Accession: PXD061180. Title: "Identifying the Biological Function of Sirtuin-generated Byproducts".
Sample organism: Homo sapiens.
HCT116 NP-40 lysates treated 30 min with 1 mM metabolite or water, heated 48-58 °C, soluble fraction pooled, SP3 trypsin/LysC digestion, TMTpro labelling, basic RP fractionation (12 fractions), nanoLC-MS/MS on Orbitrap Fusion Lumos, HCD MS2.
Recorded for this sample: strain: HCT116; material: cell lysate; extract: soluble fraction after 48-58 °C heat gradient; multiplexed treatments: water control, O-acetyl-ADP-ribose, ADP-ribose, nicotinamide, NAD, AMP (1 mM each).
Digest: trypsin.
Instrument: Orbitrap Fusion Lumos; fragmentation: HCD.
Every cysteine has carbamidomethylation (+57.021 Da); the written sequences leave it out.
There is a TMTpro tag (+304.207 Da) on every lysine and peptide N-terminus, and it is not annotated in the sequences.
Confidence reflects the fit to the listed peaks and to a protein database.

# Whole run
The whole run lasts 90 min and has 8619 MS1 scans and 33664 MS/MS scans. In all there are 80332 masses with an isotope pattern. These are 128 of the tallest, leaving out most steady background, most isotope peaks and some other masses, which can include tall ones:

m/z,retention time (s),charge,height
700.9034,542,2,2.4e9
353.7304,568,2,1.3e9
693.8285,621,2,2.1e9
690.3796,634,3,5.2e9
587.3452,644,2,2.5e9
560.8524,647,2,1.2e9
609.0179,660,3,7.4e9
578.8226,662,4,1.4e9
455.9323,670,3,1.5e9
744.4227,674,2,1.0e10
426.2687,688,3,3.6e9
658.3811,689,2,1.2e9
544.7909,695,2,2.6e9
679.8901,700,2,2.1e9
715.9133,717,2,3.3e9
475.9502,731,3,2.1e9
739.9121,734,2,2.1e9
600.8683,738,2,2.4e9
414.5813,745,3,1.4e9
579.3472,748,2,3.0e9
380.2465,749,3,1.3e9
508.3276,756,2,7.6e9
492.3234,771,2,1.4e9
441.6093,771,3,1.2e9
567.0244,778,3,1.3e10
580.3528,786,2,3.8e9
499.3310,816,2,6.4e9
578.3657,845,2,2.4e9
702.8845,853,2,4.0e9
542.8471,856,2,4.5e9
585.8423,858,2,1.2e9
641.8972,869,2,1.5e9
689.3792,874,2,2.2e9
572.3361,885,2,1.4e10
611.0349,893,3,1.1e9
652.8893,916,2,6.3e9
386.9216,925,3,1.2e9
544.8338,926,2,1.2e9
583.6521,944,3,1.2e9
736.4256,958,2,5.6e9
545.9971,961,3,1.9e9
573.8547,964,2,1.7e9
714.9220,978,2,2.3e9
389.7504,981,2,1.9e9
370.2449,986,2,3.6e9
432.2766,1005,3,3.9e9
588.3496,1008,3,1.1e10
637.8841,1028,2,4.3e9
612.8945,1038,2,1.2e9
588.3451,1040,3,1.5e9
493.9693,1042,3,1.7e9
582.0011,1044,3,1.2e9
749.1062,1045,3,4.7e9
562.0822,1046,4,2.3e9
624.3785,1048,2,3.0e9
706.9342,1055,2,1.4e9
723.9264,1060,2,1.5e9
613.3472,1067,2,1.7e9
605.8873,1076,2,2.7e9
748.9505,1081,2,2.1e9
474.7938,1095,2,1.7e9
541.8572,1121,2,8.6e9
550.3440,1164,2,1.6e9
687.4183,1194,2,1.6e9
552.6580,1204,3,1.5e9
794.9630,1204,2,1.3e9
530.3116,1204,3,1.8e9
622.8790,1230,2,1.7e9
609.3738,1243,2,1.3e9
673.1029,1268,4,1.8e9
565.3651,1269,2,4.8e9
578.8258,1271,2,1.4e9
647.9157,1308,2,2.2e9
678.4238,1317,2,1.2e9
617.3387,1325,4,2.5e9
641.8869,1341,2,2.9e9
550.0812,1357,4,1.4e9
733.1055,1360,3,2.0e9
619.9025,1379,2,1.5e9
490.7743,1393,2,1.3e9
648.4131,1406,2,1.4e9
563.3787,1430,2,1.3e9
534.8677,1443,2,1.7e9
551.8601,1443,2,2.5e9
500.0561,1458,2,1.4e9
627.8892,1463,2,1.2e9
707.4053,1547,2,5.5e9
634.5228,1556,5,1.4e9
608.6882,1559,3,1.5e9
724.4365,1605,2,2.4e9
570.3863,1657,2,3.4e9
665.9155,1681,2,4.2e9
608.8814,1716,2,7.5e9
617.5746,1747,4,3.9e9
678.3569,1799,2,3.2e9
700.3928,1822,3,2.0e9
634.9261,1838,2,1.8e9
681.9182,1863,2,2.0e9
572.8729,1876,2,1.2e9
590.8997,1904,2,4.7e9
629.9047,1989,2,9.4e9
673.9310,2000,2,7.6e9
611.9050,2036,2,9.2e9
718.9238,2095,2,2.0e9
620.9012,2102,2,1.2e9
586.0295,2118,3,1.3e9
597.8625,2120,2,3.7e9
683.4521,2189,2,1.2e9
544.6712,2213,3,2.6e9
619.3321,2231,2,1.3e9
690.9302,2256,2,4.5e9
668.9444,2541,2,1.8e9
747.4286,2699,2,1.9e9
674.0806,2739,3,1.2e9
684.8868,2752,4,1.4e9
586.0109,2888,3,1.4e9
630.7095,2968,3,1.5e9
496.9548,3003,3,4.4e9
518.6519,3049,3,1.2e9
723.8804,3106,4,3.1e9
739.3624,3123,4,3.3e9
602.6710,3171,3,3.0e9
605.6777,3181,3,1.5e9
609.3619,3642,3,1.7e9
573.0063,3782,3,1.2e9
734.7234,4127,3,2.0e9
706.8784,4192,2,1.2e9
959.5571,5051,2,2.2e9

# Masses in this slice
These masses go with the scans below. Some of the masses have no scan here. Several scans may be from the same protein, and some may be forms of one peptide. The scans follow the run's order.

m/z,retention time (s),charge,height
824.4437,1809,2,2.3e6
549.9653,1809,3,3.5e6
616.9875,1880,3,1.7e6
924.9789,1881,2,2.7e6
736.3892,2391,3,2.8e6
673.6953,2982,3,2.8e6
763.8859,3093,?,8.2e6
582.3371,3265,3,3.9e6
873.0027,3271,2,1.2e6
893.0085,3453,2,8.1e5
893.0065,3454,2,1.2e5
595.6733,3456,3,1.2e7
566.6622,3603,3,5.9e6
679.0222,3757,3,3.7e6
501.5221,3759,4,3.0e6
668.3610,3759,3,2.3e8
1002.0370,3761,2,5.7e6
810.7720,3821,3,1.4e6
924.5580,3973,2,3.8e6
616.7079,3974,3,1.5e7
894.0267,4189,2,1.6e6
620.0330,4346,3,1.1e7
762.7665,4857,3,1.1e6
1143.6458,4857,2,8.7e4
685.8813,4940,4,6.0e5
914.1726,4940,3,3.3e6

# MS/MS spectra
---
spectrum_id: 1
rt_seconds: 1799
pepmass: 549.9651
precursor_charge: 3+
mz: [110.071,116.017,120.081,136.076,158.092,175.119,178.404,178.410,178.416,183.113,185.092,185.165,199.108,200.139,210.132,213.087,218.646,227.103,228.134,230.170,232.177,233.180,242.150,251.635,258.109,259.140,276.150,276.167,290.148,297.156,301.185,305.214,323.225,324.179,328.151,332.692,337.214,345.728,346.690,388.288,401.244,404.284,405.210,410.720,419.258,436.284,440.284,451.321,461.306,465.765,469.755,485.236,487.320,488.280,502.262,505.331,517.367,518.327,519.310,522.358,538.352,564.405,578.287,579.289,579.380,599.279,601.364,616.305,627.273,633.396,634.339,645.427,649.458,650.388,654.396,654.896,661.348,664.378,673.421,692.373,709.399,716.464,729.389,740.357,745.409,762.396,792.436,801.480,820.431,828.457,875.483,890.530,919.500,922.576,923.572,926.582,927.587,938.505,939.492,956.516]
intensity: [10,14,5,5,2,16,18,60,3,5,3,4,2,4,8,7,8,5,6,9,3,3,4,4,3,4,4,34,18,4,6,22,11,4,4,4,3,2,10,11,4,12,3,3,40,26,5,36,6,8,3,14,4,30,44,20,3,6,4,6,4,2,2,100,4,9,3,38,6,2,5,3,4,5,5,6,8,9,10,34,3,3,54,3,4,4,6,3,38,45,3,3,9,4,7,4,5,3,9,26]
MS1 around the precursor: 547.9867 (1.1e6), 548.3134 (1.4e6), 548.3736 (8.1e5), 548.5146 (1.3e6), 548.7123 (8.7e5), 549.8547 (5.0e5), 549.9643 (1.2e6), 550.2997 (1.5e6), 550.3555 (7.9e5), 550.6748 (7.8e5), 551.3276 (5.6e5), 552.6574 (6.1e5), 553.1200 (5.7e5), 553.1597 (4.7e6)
Fragment annotation: y1 +R at 175.119; y2 +T at 276.167; y3 +E at 405.210; y4 +P at 502.262; y4++ at 251.635; y5 +N at 616.305; y6 +L at 729.389; y7 +V at 828.457; y8 +Q at 956.516; b1 +N at 419.258; b2 +C at 579.289; b3 +L at 692.373; b4 +Q at 820.431; b5 +V at 919.500; y1-NH3 at 158.092; y2-NH3 at 259.140; y4-NH3 at 485.236; y5-NH3 at 599.279; y8-H2O at 938.505; y8-NH3 at 939.492; y8-H2O++ at 469.755; a3 at 664.378; a4 at 792.436; internal-PE-CO at 199.108; internal-QV-CO at 200.139; internal-PE at 227.103; internal-QV at 228.134; internal-LQ at 242.150; internal-PET at 328.151; intact tag at 305.214
Call: NCLQVLNPETR [near certain]
From: Rab9 effector protein with kelch motifs (RABEPK, Q7Z6M1)

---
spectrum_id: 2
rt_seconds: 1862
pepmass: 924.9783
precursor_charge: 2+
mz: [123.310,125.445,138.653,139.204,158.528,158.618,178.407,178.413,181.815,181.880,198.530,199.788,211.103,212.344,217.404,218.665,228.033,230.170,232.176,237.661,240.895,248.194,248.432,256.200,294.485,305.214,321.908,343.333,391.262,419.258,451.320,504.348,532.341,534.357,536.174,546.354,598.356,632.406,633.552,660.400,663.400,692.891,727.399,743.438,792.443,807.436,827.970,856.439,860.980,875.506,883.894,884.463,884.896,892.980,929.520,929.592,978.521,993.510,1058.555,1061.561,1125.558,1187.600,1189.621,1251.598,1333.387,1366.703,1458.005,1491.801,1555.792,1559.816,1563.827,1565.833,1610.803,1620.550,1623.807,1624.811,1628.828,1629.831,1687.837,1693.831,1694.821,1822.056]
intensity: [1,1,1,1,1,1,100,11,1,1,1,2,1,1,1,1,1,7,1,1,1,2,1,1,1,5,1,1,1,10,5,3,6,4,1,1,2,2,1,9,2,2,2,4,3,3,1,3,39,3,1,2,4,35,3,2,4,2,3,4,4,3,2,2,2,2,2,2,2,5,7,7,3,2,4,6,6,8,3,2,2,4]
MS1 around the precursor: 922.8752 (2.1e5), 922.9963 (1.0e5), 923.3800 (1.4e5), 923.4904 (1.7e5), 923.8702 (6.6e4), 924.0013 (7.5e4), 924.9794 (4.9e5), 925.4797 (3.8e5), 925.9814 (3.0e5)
Fragment annotation: y1 +K at 451.320; y2 +M(+15.99) at 598.356; y3 +E at 727.399; y4 +E at 856.439; b1 +N at 419.258; b2 +L at 532.341; b3 +Q at 660.400; b4 +M(+15.99) at 807.436; b5 +W at 993.510; b7 +EE at 1251.598; y2-CH4SO at 534.357; y3-CH4SO at 663.400; y4-CH4SO at 792.443; y5-CH4SO at 978.521; y6-CH4SO at 1125.558; y8-CH4SO at 1366.703; b4-CH4SO at 743.438; b5-CH4SO at 929.520; b6-CH4SO at 1058.555; b7-CH4SO at 1187.600; a1 at 391.262; a2 at 504.348; a3 at 632.406; p-CH4SO++ at 892.980; intact tag at 305.214
Call: NLQM(+15.99)WEEM(+15.99)K [very likely]
From: Bifunctional glutamate/proline--tRNA ligase (EPRS1, P07814)

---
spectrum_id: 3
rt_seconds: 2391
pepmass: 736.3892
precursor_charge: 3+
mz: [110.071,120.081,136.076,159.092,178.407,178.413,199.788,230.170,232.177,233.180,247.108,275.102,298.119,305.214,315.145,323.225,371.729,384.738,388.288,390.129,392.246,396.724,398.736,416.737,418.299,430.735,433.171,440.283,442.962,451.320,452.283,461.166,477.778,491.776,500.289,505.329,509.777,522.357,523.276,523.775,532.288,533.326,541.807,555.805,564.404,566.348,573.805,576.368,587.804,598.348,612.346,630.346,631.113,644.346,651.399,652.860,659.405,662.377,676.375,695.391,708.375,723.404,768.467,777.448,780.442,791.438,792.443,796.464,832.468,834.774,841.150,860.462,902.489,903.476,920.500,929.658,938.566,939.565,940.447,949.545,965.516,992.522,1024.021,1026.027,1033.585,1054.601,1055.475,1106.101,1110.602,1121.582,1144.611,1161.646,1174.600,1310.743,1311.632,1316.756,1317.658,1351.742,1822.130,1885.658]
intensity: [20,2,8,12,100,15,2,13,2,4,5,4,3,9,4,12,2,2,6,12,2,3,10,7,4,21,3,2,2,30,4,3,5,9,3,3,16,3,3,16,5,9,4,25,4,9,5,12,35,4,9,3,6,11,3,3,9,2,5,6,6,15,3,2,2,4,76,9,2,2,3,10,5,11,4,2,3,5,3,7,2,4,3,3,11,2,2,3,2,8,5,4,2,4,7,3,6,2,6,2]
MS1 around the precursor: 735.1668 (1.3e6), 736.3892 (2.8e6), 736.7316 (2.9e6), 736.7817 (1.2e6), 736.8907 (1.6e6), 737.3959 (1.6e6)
Fragment annotation: y1 +K at 451.320; y2 +D at 566.348; y3 +E at 695.391; y4 +P at 792.443; y4++ at 396.724; y5 +Q at 920.500; y6 +L at 1033.585; y7 +Q at 1161.646; b1 +S at 392.246; b2 +L at 505.329; b3 +A at 576.368; b4 +M(+15.99) at 723.404; b5 +H at 860.462; b5++ at 430.735; b6++ +W at 523.775; b7 +Q at 1174.600; b7++ at 587.804; b8++ +L at 644.346; b9++ +Q at 708.375; y5-H2O at 902.489; y5-NH3 at 903.476; y7-NH3 at 1144.611; b4-CH4SO at 659.405; b5-CH4SO at 796.464; b7-CH4SO at 1110.602; b9-CH4SO at 1351.742; a5 at 832.468; internal-WQ at 315.145; imm H at 110.071; imm W at 159.092; intact tag at 305.214
Call: SLAM(+15.99)HWQLQPEDK [very likely]
From: Integrin alpha-6 (ITGA6, P23229)

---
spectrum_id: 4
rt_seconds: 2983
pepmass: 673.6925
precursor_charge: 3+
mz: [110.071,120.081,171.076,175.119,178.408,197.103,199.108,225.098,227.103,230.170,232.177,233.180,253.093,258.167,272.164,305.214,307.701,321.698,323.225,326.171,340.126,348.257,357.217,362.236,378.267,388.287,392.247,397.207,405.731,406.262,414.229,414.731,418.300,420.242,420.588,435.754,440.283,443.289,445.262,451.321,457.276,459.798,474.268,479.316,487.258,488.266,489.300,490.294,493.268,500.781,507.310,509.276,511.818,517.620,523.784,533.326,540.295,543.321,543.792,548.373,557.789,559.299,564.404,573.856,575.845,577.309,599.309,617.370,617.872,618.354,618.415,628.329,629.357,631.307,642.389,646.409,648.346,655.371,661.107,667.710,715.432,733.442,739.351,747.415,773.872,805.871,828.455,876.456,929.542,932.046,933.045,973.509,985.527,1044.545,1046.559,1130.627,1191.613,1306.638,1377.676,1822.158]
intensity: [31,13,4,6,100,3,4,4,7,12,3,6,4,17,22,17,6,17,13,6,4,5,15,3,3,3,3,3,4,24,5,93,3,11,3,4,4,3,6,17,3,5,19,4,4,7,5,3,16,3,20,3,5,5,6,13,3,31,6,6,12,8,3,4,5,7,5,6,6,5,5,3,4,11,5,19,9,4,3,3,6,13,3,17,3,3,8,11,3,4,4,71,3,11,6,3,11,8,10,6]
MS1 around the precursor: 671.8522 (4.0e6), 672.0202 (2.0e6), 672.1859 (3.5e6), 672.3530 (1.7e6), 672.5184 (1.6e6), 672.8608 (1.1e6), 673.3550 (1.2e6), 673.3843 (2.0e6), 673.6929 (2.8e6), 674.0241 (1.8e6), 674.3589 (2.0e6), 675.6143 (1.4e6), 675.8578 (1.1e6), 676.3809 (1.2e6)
Fragment annotation: y1 +R at 175.119; y4 +W(+15.99)VT at 577.309; y5 +A at 648.346; y6 +V at 747.415; y7 +E at 876.456; y8 +P at 973.509; y8++ at 487.258; y9 +A at 1044.545; y10 +F at 1191.613; y11 +D at 1306.638; y12 +A at 1377.676; b1 +T at 406.262; b2 +H at 543.321; b2++ at 272.164; b3 +V at 642.389; b3++ at 321.698; b4++ +A at 357.217; b5 +D at 828.455; b5++ at 414.731; b6++ +F at 488.266; b7 +A at 1046.559; b7++ at 523.784; y4-H2O at 559.299; a1 at 378.267; internal-PE-CO at 199.108; internal-PE at 227.103; internal-PEV at 326.171; internal-APEV at 397.207; imm H at 110.071; imm F at 120.081; intact tag at 305.214
Call: THVADFAPEVAW(+15.99)VTR [likely]
From: Bifunctional glutamate/proline--tRNA ligase (EPRS1, P07814), if the peptide is right

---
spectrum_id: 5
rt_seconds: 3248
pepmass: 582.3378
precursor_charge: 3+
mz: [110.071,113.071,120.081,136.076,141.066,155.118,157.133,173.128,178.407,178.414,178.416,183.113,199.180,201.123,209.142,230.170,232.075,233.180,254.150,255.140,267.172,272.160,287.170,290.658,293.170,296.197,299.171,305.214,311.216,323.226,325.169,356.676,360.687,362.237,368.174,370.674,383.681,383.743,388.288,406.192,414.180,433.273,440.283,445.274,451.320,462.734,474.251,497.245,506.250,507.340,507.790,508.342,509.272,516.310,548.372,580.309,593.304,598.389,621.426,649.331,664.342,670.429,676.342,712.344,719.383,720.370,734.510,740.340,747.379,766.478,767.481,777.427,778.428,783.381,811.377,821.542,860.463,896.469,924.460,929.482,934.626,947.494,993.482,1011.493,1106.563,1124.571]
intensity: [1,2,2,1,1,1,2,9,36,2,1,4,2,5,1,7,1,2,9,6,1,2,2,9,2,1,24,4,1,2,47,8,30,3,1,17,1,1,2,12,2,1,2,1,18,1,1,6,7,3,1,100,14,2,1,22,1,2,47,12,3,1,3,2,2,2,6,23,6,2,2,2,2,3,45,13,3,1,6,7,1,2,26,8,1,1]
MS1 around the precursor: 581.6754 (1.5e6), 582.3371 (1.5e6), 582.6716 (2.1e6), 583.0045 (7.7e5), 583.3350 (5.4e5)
Fragment annotation: y1 +K at 451.320; y2 +G at 508.342; y3 +L at 621.426; y3++ at 311.216; y4 +I at 734.510; y5 +S at 821.542; y6 +I at 934.626; b1 +G at 362.237; b2 +M(+15.99) at 509.272; b3 +A at 580.309; b4 +C at 740.340; b5 +A at 811.377; b6 +I at 924.460; b7 +S at 1011.493; b8 +I at 1124.571; b2-CH4SO at 445.274; b3-CH4SO at 516.310; b4-CH4SO at 676.342; b5-CH4SO at 747.379; b6-CH4SO at 860.463; b7-CH4SO at 947.494; b7-H2O at 993.482; b8-H2O at 1106.563; a4 at 712.344; a5 at 783.381; a6 at 896.469; internal-IS-CO at 173.128; internal-IS-H2O at 183.113; internal-IS at 201.123; internal-AC at 232.075; internal-AIS-H2O at 254.150; internal-AIS at 272.160; intact tag at 305.214
Call: GM(+15.99)ACAISILGK [near certain]
From: L-lactate dehydrogenase B chain (LDHB, P07195)

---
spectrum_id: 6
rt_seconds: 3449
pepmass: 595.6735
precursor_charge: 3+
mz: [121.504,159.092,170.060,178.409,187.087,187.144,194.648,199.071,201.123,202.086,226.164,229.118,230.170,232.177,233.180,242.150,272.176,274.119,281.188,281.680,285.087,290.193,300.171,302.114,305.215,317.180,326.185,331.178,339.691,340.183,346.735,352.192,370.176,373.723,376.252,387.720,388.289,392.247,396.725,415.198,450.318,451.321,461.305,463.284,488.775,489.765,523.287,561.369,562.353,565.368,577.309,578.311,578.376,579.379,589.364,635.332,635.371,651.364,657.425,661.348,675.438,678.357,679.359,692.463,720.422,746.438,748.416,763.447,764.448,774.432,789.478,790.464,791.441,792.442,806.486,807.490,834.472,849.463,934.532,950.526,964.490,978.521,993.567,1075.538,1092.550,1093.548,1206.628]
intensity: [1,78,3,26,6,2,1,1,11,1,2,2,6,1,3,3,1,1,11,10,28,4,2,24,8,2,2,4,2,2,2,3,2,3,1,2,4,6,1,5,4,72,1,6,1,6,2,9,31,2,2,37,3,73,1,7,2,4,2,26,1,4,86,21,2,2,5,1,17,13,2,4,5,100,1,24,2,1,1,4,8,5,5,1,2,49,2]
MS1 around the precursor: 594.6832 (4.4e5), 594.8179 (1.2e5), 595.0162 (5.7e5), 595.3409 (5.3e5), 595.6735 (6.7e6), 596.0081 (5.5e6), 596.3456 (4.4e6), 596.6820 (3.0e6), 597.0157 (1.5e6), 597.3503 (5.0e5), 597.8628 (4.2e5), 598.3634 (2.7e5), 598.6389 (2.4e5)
Fragment annotation: y1 +K at 451.321; y1++ at 226.164; y2 +Q at 579.379; y2++ at 290.193; y3 +I at 692.463; y3++ at 346.735; y4 +D at 807.490; y5 +W at 993.567; b1 +S at 392.247; b2 +A at 463.284; b3 +D at 578.311; b4 +T at 679.359; b5 +L at 792.442; b6 +W at 978.521; b7 +D at 1093.548; b8 +I at 1206.628; y2-H2O at 561.369; y2-NH3 at 562.353; y2-NH3++ at 281.680; y3-NH3 at 675.438; y4-H2O at 789.478; y4-NH3 at 790.464; y5-NH3++ at 488.775; b4-H2O at 661.348; b5-H2O at 774.432; b7-H2O at 1075.538; a4 at 651.364; a5 at 764.448; a6 at 950.526; internal-DI-CO at 201.123; internal-DI at 229.118; internal-IQ at 242.150; internal-LW-CO at 272.176; internal-WD-CO at 274.119; internal-LW at 300.171; internal-WD at 302.114; internal-LWD at 415.198; imm W at 159.092; intact tag at 305.215
Call: SADTLWDIQK [near certain]
From: L-lactate dehydrogenase B chain (LDHB, P07195)

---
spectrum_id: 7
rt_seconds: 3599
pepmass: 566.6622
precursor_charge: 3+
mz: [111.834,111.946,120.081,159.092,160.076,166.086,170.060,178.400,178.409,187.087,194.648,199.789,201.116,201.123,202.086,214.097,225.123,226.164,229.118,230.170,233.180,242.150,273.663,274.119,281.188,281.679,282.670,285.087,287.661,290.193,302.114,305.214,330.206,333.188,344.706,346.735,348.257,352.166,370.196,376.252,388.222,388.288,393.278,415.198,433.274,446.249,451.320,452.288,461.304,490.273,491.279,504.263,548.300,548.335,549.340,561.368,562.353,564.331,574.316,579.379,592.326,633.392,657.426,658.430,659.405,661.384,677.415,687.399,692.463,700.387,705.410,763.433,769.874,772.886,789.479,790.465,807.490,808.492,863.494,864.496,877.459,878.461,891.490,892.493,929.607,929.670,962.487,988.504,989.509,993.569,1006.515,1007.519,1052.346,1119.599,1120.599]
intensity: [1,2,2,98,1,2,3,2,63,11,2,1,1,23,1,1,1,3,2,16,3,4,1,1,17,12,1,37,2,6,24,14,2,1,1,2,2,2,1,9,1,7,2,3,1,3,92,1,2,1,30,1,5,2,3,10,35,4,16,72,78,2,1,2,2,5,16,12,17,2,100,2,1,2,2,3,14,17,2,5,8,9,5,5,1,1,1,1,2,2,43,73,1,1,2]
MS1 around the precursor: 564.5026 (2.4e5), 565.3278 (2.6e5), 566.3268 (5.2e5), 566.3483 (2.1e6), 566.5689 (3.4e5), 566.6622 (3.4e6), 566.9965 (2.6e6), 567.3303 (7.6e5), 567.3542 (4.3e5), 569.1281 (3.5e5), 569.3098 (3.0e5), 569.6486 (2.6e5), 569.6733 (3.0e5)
Relative to scan 6, this peptide measures about 87.03 Da lighter. Shared peaks include that scan's y1, y1++, y2, y2++, y3, y3++, y4 and y5. Shifted by that mass: scan 6's b2 to 376.252 (b1 here), b3 to 491.279 (b2 here), b4 to 592.326 (b3 here), b5 to 705.410 (b4 here), b6 to 891.490 (b5 here).
Fragment annotation: y1 +K at 451.320; y1++ at 226.164; y2 +Q at 579.379; y2++ at 290.193; y3 +I at 692.463; y3++ at 346.735; y4 +D at 807.490; y5 +W at 993.569; b1 +A at 376.252; b2 +D at 491.279; b3 +T at 592.326; b4 +L at 705.410; b5 +W at 891.490; b6 +D at 1006.515; b7 +I at 1119.599; y2-H2O at 561.368; y2-NH3 at 562.353; y2-NH3++ at 281.679; y4-H2O at 789.479; y4-NH3 at 790.465; b3-H2O at 574.316; b4-H2O at 687.399; b6-H2O at 988.504; a1 at 348.257; a3 at 564.331; a4 at 677.415; a5 at 863.494; internal-DI-CO at 201.123; internal-DI at 229.118; internal-IQ at 242.150; internal-WD-CO at 274.119; internal-WD at 302.114; internal-LWD at 415.198; imm W at 159.092; intact tag at 305.214; b6-H2O 13C at 989.509
Call: ADTLWDIQK [near certain]
From: L-lactate dehydrogenase B chain (LDHB, P07195)

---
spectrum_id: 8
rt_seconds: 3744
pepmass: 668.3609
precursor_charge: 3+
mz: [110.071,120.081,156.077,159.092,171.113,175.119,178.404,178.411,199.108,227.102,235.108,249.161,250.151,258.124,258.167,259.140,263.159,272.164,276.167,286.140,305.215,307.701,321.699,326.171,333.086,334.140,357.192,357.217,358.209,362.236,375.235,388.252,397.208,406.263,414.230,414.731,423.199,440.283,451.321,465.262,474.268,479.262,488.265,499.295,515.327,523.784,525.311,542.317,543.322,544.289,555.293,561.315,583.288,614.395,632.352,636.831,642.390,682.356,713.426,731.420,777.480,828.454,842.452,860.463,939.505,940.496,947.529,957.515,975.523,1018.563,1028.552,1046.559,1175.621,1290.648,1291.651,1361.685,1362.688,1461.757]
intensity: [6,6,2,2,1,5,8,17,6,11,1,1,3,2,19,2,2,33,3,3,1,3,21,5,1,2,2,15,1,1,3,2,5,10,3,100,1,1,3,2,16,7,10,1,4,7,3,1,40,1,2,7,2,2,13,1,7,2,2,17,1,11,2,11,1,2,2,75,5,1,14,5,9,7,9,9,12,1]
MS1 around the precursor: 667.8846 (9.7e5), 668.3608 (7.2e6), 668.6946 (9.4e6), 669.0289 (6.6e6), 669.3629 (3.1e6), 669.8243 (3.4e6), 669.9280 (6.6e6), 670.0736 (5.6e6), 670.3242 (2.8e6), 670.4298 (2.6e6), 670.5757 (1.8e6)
Fragment annotation: y1 +R at 175.119; y2 +T at 276.167; y3 +V at 375.235; y4 +W at 561.315; y5 +A at 632.352; y6 +V at 731.420; y7 +E at 860.463; y8 +P at 957.515; y8++ at 479.262; y9 +A at 1028.552; y10 +F at 1175.621; y11 +D at 1290.648; y12 +A at 1361.685; b1 +T at 406.263; b2 +H at 543.322; b2++ at 272.164; b3 +V at 642.390; b3++ at 321.699; b4 +A at 713.426; b4++ at 357.217; b5 +D at 828.454; b5++ at 414.731; b6 +F at 975.523; b6++ at 488.265; b7 +A at 1046.559; b7++ at 523.784; b9++ +PE at 636.831; y2-NH3 at 259.140; y3-NH3 at 358.209; y4-NH3 at 544.289; y7-H2O at 842.452; y8-H2O at 939.505; y8-NH3 at 940.496; b2-H2O at 525.311; b2-H2O++ at 263.159; a2 at 515.327; a3 at 614.395; a6 at 947.529; a7 at 1018.563; internal-VA at 171.113; internal-PE-CO at 199.108; internal-PE at 227.102; internal-AW at 258.124; internal-VAD at 286.140; internal-PEV at 326.171; internal-ADF at 334.140; internal-VAW at 357.192; internal-APEV at 397.208; internal-HVAD at 423.199; internal-PEVAW at 583.288; internal-PEVAWV at 682.356; imm H at 110.071; imm F at 120.081; imm W at 159.092; intact tag at 305.215; y11 13C at 1291.651; y12 13C at 1362.688
Call: THVADFAPEVAWVTR [near certain]
From: Bifunctional glutamate/proline--tRNA ligase (EPRS1, P07814)

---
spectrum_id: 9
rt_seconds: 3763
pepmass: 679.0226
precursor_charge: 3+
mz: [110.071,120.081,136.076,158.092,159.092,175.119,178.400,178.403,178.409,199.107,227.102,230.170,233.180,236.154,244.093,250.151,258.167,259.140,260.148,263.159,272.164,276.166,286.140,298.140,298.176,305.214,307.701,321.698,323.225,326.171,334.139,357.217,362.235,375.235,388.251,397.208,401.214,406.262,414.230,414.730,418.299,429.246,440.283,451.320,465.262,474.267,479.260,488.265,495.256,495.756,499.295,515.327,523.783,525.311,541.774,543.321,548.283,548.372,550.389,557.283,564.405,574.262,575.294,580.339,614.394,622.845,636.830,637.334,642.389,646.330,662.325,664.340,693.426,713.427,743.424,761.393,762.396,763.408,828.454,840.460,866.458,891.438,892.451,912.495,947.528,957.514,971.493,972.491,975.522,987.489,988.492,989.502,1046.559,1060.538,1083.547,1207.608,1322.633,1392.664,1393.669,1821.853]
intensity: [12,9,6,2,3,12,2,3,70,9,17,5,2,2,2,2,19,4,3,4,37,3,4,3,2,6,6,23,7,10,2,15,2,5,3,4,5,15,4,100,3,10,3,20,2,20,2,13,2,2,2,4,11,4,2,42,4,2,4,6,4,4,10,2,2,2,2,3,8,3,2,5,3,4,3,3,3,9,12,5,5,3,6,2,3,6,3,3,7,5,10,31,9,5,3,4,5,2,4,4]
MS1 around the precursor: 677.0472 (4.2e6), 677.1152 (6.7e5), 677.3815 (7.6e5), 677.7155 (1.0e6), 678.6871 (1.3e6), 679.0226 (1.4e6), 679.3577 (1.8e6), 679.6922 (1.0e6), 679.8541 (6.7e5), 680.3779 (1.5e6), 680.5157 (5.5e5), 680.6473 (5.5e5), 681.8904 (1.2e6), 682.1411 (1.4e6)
Against scan 8, the neutral mass is about 31.99 Da heavier. The peaks in common include that scan's b6, b6++, b7, b7++, b9++, y1, y2 and y3. Shifted by that mass, divided by the ion's charge: scan 8's y5 to 664.340, y6 to 763.408, y7 to 892.451, y8 to 989.502, y8++ to 495.256.
Fragment annotation: y1 +R at 175.119; y2 +T at 276.166; y3 +V at 375.235; y5 +AW(+31.99) at 664.340; y6 +V at 763.408; y7 +E at 892.451; y8 +P at 989.502; y8++ at 495.256; y9 +A at 1060.538; y10 +F at 1207.608; y11 +D at 1322.633; y12 +A at 1393.669; b1 +T at 406.262; b2 +H at 543.321; b2++ at 272.164; b3 +V at 642.389; b3++ at 321.698; b4 +A at 713.427; b4++ at 357.217; b5 +D at 828.454; b5++ at 414.730; b6 +F at 975.522; b6++ at 488.265; b7 +A at 1046.559; b7++ at 523.783; b9++ +PE at 636.830; y1-NH3 at 158.092; y2-NH3 at 259.140; y4-H2O at 575.294; y5-H2O at 646.330; y8-H2O at 971.493; b2-H2O at 525.311; b2-H2O++ at 263.159; b6-H2O at 957.514; b6-H2O++ at 479.260; a2 at 515.327; a3 at 614.394; a6 at 947.528; internal-PE-CO at 199.107; internal-PE at 227.102; internal-VAD at 286.140; internal-APE at 298.140; internal-PEV at 326.171; internal-ADF at 334.139; internal-APEV at 397.208; imm H at 110.071; imm F at 120.081; imm W at 159.092; intact tag at 305.214; y8++ 13C at 495.756; b9++ 13C at 637.334; y8-H2O 13C at 972.491
Call: THVADFAPEVAW(+31.99)VTR [very likely]
From: Bifunctional glutamate/proline--tRNA ligase (EPRS1, P07814)

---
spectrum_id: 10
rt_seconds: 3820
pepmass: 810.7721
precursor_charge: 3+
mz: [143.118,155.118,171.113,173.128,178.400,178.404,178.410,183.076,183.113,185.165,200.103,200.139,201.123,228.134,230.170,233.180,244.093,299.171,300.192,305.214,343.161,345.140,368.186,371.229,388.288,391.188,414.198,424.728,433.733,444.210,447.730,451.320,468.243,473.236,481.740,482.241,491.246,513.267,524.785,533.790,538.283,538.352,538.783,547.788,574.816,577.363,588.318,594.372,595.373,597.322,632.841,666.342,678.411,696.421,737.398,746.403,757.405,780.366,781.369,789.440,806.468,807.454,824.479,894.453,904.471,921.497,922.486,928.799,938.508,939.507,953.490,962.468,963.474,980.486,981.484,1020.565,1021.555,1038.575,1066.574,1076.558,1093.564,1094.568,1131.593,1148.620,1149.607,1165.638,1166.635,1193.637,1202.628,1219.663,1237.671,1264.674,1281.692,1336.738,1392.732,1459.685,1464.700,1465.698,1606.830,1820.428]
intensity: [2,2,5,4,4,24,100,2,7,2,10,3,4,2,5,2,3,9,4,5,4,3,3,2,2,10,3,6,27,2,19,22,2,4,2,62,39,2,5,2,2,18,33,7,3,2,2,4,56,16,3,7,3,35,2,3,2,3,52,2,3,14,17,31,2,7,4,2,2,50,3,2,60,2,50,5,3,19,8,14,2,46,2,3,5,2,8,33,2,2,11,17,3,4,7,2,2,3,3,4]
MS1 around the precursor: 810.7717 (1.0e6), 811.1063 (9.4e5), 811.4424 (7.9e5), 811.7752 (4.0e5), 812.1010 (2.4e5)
Fragment annotation: y1 +K at 451.320; y2 +S at 538.352; y3 +G at 595.373; y4 +T at 696.421; y5 +Q at 824.479; y6 +D at 939.507; y7 +V at 1038.575; y8 +Q at 1166.635; y9 +A at 1237.671; y10 +V at 1336.738; b3 +Q(-17.03)SY at 666.342; b4 +D at 781.369; b5 +I at 894.453; b6 +S at 981.484; b7 +I at 1094.568; b8 +V at 1193.637; b9 +A at 1264.674; b10 +Q at 1392.732; b12 +VD at 1606.830; y3-H2O at 577.363; y4-H2O at 678.411; y5-H2O at 806.468; y5-NH3 at 807.454; y6-H2O at 921.497; y6-NH3 at 922.486; y7-H2O at 1020.565; y7-NH3 at 1021.555; y8-H2O at 1148.620; y8-NH3 at 1149.607; y8-H2O++ at 574.816; y9-H2O at 1219.663; b6-H2O at 963.474; b7-H2O at 1076.558; a6 at 953.490; a7 at 1066.574; a8 at 1165.638; internal-VA-CO at 143.118; internal-VA at 171.113; internal-IS-CO at 173.128; internal-IS-H2O at 183.113; internal-AQ at 200.103; internal-QV-CO at 200.139; internal-IS at 201.123; internal-QV at 228.134; internal-DQ at 244.093; internal-VAQ at 299.171; internal-SIV at 300.192; internal-QVD at 343.161; internal-DQT at 345.140; internal-SIVA at 371.229; internal-AQVD at 414.198; internal-VDQT at 444.210; intact tag at 305.214
Call: Q(-17.03)SYDISIVAQVDQTGSK [likely]
From: Histone-arginine methyltransferase CARM1 (CARM1, Q86X55), if the peptide is right

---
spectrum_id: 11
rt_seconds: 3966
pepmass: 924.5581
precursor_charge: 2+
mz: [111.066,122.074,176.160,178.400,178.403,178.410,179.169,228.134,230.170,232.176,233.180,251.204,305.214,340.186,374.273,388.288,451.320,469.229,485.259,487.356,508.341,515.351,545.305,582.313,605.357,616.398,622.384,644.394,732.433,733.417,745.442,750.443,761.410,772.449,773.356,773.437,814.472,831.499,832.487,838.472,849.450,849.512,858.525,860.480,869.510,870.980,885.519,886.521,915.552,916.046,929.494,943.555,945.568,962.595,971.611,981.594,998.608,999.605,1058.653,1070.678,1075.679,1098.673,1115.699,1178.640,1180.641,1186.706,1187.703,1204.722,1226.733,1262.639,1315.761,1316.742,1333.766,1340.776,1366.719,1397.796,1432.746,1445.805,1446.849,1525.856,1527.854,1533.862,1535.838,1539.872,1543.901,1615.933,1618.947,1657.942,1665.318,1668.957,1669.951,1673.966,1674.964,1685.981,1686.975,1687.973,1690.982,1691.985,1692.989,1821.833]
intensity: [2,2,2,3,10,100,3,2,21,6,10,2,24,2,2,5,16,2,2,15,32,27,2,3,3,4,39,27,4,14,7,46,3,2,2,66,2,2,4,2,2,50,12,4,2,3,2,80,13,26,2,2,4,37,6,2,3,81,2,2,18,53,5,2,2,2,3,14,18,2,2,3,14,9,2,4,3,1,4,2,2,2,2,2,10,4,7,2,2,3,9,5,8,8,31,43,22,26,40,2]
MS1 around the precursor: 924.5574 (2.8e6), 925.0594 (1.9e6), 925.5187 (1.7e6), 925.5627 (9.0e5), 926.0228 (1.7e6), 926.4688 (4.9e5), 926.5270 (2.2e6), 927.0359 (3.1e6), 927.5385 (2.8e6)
Fragment annotation: y1 +K at 451.320; y2 +G at 508.341; y3 +N at 622.384; y4 +Q at 750.443; y5 +V at 849.512; y6 +I at 962.595; y7 +I at 1075.679; y8 +E at 1204.722; y9 +E at 1333.766; y10 +I at 1446.849; b2 +PI at 515.351; b3 +E at 644.394; b4 +E at 773.437; b5 +I at 886.521; b6 +I at 999.605; b7 +V at 1098.673; b8 +Q at 1226.733; b9 +N at 1340.776; b10 +G at 1397.796; y3-NH3 at 605.357; y4-H2O at 732.433; y4-NH3 at 733.417; y5-NH3 at 832.487; y6-NH3 at 945.568; y7-NH3 at 1058.653; y8-H2O at 1186.706; y8-NH3 at 1187.703; y9-H2O at 1315.761; y9-NH3 at 1316.742; b6-H2O at 981.594; a1 at 374.273; a2 at 487.356; a3 at 616.398; a4 at 745.442; a5 at 858.525; a6 at 971.611; a7 at 1070.678; p-H2O++ at 915.552; p-NH3++ at 916.046; internal-VQ at 228.134; internal-IEEI at 485.259; intact tag at 305.214
Call: PIEEIIVQNGK [near certain]
From: Rab GDP dissociation inhibitor beta (GDI2, P50395)

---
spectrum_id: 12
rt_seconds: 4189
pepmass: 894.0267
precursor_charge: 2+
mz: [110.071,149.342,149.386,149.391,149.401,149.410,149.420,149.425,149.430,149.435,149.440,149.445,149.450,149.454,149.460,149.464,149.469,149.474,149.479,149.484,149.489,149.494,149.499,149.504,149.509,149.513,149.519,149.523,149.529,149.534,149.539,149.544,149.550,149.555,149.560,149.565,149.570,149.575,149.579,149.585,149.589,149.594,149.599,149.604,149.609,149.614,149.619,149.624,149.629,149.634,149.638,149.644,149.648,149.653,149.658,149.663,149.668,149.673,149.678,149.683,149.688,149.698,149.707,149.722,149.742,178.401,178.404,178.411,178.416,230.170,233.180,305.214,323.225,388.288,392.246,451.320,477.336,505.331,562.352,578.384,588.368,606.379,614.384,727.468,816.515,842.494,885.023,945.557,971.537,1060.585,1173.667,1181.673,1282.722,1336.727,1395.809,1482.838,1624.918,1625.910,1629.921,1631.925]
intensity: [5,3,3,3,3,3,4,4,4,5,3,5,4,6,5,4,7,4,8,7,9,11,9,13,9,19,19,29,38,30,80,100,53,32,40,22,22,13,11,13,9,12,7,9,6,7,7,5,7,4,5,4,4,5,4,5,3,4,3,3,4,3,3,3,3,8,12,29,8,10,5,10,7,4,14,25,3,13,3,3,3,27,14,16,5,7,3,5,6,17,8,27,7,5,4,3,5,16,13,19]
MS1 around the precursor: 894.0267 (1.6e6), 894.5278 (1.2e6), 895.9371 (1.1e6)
Fragment annotation: y1 +K at 451.320; y2 +Y at 614.384; y3 +L at 727.468; y4 +D at 842.494; y5 +E at 971.537; y7 +PL at 1181.673; y8 +T at 1282.722; y9 +I at 1395.809; b1 +S at 392.246; b2 +I at 505.331; b3 +T at 606.379; b5 +PL at 816.515; b6 +E at 945.557; b7 +D at 1060.585; b8 +L at 1173.667; b9 +Y at 1336.727; b3-H2O at 588.368; a2 at 477.336; a3 at 578.384; p-H2O++ at 885.023; intact tag at 305.214
Call: SITPLEDLYK [near certain]
From: Rab GDP dissociation inhibitor beta (GDI2, P50395)

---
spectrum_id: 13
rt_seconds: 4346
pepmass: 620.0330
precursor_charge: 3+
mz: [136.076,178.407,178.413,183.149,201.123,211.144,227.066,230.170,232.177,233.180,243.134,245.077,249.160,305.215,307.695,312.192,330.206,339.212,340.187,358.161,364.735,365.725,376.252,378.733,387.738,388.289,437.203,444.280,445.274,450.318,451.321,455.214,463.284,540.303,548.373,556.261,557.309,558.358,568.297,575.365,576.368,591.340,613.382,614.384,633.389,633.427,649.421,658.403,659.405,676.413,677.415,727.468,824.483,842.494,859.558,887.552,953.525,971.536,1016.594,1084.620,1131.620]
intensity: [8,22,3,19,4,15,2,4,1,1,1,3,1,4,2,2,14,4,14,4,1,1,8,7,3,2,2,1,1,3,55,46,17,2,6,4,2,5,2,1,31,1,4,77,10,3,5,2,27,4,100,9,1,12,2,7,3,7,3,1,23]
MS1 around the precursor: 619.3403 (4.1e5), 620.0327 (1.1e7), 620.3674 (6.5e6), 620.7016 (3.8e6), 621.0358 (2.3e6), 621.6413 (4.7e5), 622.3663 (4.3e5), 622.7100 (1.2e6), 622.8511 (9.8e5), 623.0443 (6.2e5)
Against scan 12, the neutral mass is about 71.04 Da heavier. The peaks in common include scan 12's y1, y2, y3, y4 and y5. Shifted by that mass: scan 12's b1 to 463.284 (b2 here), b2 to 576.368 (b3 here), b3 to 677.415 (b4 here), b5 to 887.552 (b6 here), b6 to 1016.594 (b7 here).
Fragment annotation: y1 +K at 451.321; y2 +Y at 614.384; y2++ at 307.695; y3 +L at 727.468; y4 +D at 842.494; y5 +E at 971.536; y6 +L at 1084.620; y7++ +P at 591.340; b1 +A at 376.252; b2 +S at 463.284; b3 +I at 576.368; b4 +T at 677.415; b6 +PL at 887.552; b7 +E at 1016.594; b8 +D at 1131.620; y4-H2O at 824.483; y5-H2O at 953.525; b2-H2O at 445.274; b3-H2O at 558.358; b4-H2O at 659.405; a3 at 548.373; a4 at 649.421; a6 at 859.558; internal-PL-CO at 183.149; internal-SI at 201.123; internal-PL at 211.144; internal-ED-H2O at 227.066; internal-LE at 243.134; internal-ED at 245.077; internal-ITP at 312.192; internal-PLE at 340.187; internal-LED at 358.161; internal-PLED at 455.214; internal-PLEDL at 568.297; imm Y at 136.076; intact tag at 305.215
Call: ASITPLEDLYK [near certain]
From: Rab GDP dissociation inhibitor beta (GDI2, P50395)

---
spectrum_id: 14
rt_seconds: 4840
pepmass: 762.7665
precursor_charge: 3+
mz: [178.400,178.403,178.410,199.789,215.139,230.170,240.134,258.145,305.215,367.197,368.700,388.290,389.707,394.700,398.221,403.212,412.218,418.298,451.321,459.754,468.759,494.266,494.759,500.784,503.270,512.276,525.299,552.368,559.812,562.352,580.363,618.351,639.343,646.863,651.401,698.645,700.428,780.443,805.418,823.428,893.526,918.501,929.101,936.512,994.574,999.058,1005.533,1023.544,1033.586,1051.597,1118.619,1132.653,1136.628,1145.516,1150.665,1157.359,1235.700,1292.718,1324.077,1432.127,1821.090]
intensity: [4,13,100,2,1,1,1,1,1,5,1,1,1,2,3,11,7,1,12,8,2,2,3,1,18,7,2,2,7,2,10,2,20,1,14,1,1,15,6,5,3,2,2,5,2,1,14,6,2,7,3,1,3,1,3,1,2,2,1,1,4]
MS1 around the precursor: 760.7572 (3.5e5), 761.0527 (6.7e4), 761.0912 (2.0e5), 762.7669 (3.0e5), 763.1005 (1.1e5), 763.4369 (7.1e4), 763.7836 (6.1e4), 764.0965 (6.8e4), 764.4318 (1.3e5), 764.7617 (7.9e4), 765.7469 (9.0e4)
Fragment annotation: y1 +K at 451.321; y2 +E at 580.363; y3 +A at 651.401; y4 +E at 780.443; y5 +L at 893.526; y6 +T at 994.574; y7 +G at 1051.597; y8 +V at 1150.665; b2 +GY at 525.299; b3 +N at 639.343; b5 +PS at 823.428; b6 +I at 936.512; b7 +S at 1023.544; b8 +I at 1136.628; b9 +V at 1235.700; b10 +G at 1292.718; y2-H2O at 562.352; y7-H2O at 1033.586; y8-H2O at 1132.653; b5-H2O at 805.418; b6-H2O at 918.501; b7-H2O at 1005.533; b8-H2O at 1118.619; internal-VGT-H2O at 240.134; internal-VGT at 258.145; internal-NPSI at 412.218; intact tag at 305.215
Call: GYNPSISIVGTLEAEK [near certain]
From: Integrin alpha-6 (ITGA6, P23229)

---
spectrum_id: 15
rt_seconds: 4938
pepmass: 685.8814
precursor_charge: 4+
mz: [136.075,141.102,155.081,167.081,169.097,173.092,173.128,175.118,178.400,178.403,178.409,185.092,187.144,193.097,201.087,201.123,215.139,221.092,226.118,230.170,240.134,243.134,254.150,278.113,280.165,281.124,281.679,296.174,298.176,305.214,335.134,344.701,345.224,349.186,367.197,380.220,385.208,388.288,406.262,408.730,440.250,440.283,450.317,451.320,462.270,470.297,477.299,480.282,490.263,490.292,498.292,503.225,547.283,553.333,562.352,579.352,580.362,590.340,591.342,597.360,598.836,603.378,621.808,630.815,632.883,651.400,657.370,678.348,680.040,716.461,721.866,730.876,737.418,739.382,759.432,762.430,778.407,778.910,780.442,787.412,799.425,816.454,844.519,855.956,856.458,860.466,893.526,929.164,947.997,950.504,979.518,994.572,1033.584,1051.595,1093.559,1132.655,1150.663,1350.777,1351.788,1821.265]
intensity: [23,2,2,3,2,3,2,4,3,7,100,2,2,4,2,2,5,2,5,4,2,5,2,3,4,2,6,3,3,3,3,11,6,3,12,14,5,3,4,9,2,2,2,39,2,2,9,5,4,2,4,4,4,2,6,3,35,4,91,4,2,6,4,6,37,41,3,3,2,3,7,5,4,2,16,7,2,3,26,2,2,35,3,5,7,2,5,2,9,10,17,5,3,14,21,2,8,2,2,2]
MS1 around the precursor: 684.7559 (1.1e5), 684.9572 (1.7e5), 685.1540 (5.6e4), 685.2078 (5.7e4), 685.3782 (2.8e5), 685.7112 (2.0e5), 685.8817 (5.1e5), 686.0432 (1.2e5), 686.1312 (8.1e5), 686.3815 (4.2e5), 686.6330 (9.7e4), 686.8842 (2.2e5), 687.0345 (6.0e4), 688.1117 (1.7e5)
Compared with scan 14, the neutral mass is about 454.22 Da heavier. Recurring here: scan 14's y1, y2, y3, y4, y5, y6, y7 and y8. Shifted by that mass: scan 14's b2 to 979.518 (b7 here), b3 to 1093.559 (b8 here).
Fragment annotation: y1 +K at 451.320; y2 +E at 580.362; y3 +A at 651.400; y4 +E at 780.442; y5 +L at 893.526; y6 +T at 994.572; y7 +G at 1051.595; y8 +V at 1150.663; y10 +SI at 1350.777; b1 +T at 406.262; b2 +A at 477.299; b3 +N at 591.342; b5 +PA at 759.432; b6 +G at 816.454; b7 +Y at 979.518; b8 +N at 1093.559; y2-H2O at 562.352; y2-H2O++ at 281.679; y4-H2O at 762.430; y7-H2O at 1033.584; y8-H2O at 1132.655; b6-NH3 at 799.425; internal-PA-CO at 141.102; internal-PS-H2O at 167.081; internal-PA at 169.097; internal-EA-CO at 173.092; internal-SI-CO at 173.128; internal-PS at 185.092; internal-TL-CO at 187.144; internal-GY-CO at 193.097; internal-EA at 201.087; internal-SI at 201.123; internal-TL at 215.139; internal-GY at 221.092; internal-PAG at 226.118; internal-LE at 243.134; internal-YN at 278.113; internal-PSI-H2O at 280.165; internal-PSI at 298.176; internal-GYN at 335.134; internal-PSIS at 385.208; internal-PSISI at 498.292; internal-PAGYN at 503.225; internal-PSISIV at 597.360; imm Y at 136.075; intact tag at 305.214; y10 13C at 1351.788
Call: TANPAGYNPSISIVGTLEAEK [near certain]
From: Integrin alpha-6 (ITGA6, P23229)

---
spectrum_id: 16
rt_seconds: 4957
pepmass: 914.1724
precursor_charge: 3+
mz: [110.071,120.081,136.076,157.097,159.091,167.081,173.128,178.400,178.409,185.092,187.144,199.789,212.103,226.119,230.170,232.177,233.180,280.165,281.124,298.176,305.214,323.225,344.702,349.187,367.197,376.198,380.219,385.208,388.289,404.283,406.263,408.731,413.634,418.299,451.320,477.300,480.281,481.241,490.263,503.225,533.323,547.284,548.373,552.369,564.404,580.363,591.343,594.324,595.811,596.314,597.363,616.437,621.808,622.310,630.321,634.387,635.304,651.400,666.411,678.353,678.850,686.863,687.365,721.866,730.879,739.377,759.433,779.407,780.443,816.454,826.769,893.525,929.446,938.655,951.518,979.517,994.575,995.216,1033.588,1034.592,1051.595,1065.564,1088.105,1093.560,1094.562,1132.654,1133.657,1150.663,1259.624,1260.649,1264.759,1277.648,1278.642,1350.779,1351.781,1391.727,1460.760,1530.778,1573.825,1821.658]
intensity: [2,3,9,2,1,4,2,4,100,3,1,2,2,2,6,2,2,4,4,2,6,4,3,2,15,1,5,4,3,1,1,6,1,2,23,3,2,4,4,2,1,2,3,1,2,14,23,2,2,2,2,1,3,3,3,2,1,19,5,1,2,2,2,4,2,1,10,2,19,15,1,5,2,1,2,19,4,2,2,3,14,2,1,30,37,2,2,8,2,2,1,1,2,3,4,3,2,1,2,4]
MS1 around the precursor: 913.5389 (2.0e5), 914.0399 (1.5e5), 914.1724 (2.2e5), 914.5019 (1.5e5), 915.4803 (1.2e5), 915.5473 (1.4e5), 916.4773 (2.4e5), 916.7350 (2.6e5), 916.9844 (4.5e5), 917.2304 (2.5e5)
Same neutral mass as scan 15, at another charge and at about the same time. Shared peaks include that scan's y2, y3, y4, y5, y6, y7, y8 and y10.
Fragment annotation: y1 +K at 451.320; y2 +E at 580.363; y3 +A at 651.400; y4 +E at 780.443; y5 +L at 893.525; y6 +T at 994.575; y7 +G at 1051.595; y8 +V at 1150.663; y10 +SI at 1350.779; b1 +T at 406.263; b2 +A at 477.300; b3 +N at 591.343; b5 +PA at 759.433; b6 +G at 816.454; b7 +Y at 979.517; b8 +N at 1093.560; b10 +PS at 1277.648; y7-H2O at 1033.588; y8-H2O at 1132.654; b10-H2O at 1259.624; b13-NH3 at 1573.825; a7 at 951.518; a8 at 1065.564; internal-VG at 157.097; internal-PS-H2O at 167.081; internal-PS at 185.092; internal-NP at 212.103; internal-PAG at 226.119; internal-PSI-H2O at 280.165; internal-PSI at 298.176; internal-PSIS at 385.208; internal-PAGYN at 503.225; internal-PSISIV at 597.363; imm Y at 136.076; intact tag at 305.214; y7-H2O 13C at 1034.592; b8 13C at 1094.562; y8-H2O 13C at 1133.657; b10 13C at 1278.642; y10 13C at 1351.781
Call: TANPAGYNPSISIVGTLEAEK [near certain]
From: Integrin alpha-6 (ITGA6, P23229)

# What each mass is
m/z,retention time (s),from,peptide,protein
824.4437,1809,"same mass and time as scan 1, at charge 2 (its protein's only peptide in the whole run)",NCLQVLNPETR,RABEPK (rests on one peptide)
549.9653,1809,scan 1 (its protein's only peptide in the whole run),NCLQVLNPETR,RABEPK (rests on one peptide)
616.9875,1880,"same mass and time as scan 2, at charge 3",NLQM(+15.99)WEEM(+15.99)K,EPRS1
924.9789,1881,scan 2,NLQM(+15.99)WEEM(+15.99)K,EPRS1
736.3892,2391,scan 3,SLAM(+15.99)HWQLQPEDK,ITGA6
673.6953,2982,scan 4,THVADFAPEVAW(+15.99)VTR (uncertain),"EPRS1, if the peptide is right"
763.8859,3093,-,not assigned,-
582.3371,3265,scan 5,GM(+15.99)ACAISILGK,LDHB
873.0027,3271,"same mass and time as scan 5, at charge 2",GM(+15.99)ACAISILGK,LDHB
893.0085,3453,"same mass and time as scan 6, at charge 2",SADTLWDIQK,LDHB
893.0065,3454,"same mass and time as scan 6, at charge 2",SADTLWDIQK,LDHB
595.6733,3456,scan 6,SADTLWDIQK,LDHB
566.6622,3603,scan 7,ADTLWDIQK,LDHB
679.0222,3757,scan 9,THVADFAPEVAW(+31.99)VTR,EPRS1
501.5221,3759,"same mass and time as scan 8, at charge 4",THVADFAPEVAWVTR,EPRS1
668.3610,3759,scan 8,THVADFAPEVAWVTR,EPRS1
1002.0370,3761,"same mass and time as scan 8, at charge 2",THVADFAPEVAWVTR,EPRS1
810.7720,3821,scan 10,Q(-17.03)SYDISIVAQVDQTGSK (uncertain),"CARM1, if the peptide is right"
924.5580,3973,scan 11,PIEEIIVQNGK,GDI2
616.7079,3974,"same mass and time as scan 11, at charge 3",PIEEIIVQNGK,GDI2
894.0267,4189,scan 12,SITPLEDLYK,GDI2
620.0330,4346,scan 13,ASITPLEDLYK,GDI2
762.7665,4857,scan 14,GYNPSISIVGTLEAEK,ITGA6
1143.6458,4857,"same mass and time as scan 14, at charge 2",GYNPSISIVGTLEAEK,ITGA6
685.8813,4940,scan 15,TANPAGYNPSISIVGTLEAEK,ITGA6
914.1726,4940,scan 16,TANPAGYNPSISIVGTLEAEK,ITGA6

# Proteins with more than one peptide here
- Scans 2, 8 and 9: 2 peptides of Bifunctional glutamate/proline--tRNA ligase (EPRS1, P07814). These scans cover residues 319-327 and 1092-1106 of its 1512 residues. Scan 4 may belong here too.
- Scans 3, 14, 15 and 16: 3 peptides of Integrin alpha-6 (ITGA6, P23229). These scans cover residues 47-59 and 545-565 of its 1130 residues.
- Scans 5, 6 and 7: 3 peptides of L-lactate dehydrogenase B chain (LDHB, P07195). These scans cover residues 33-43 and 320-329 of its 334 residues.
- Scans 11, 12 and 13: 3 peptides of Rab GDP dissociation inhibitor beta (GDI2, P50395). These scans cover residues 44-54 and 254-264 of its 445 residues.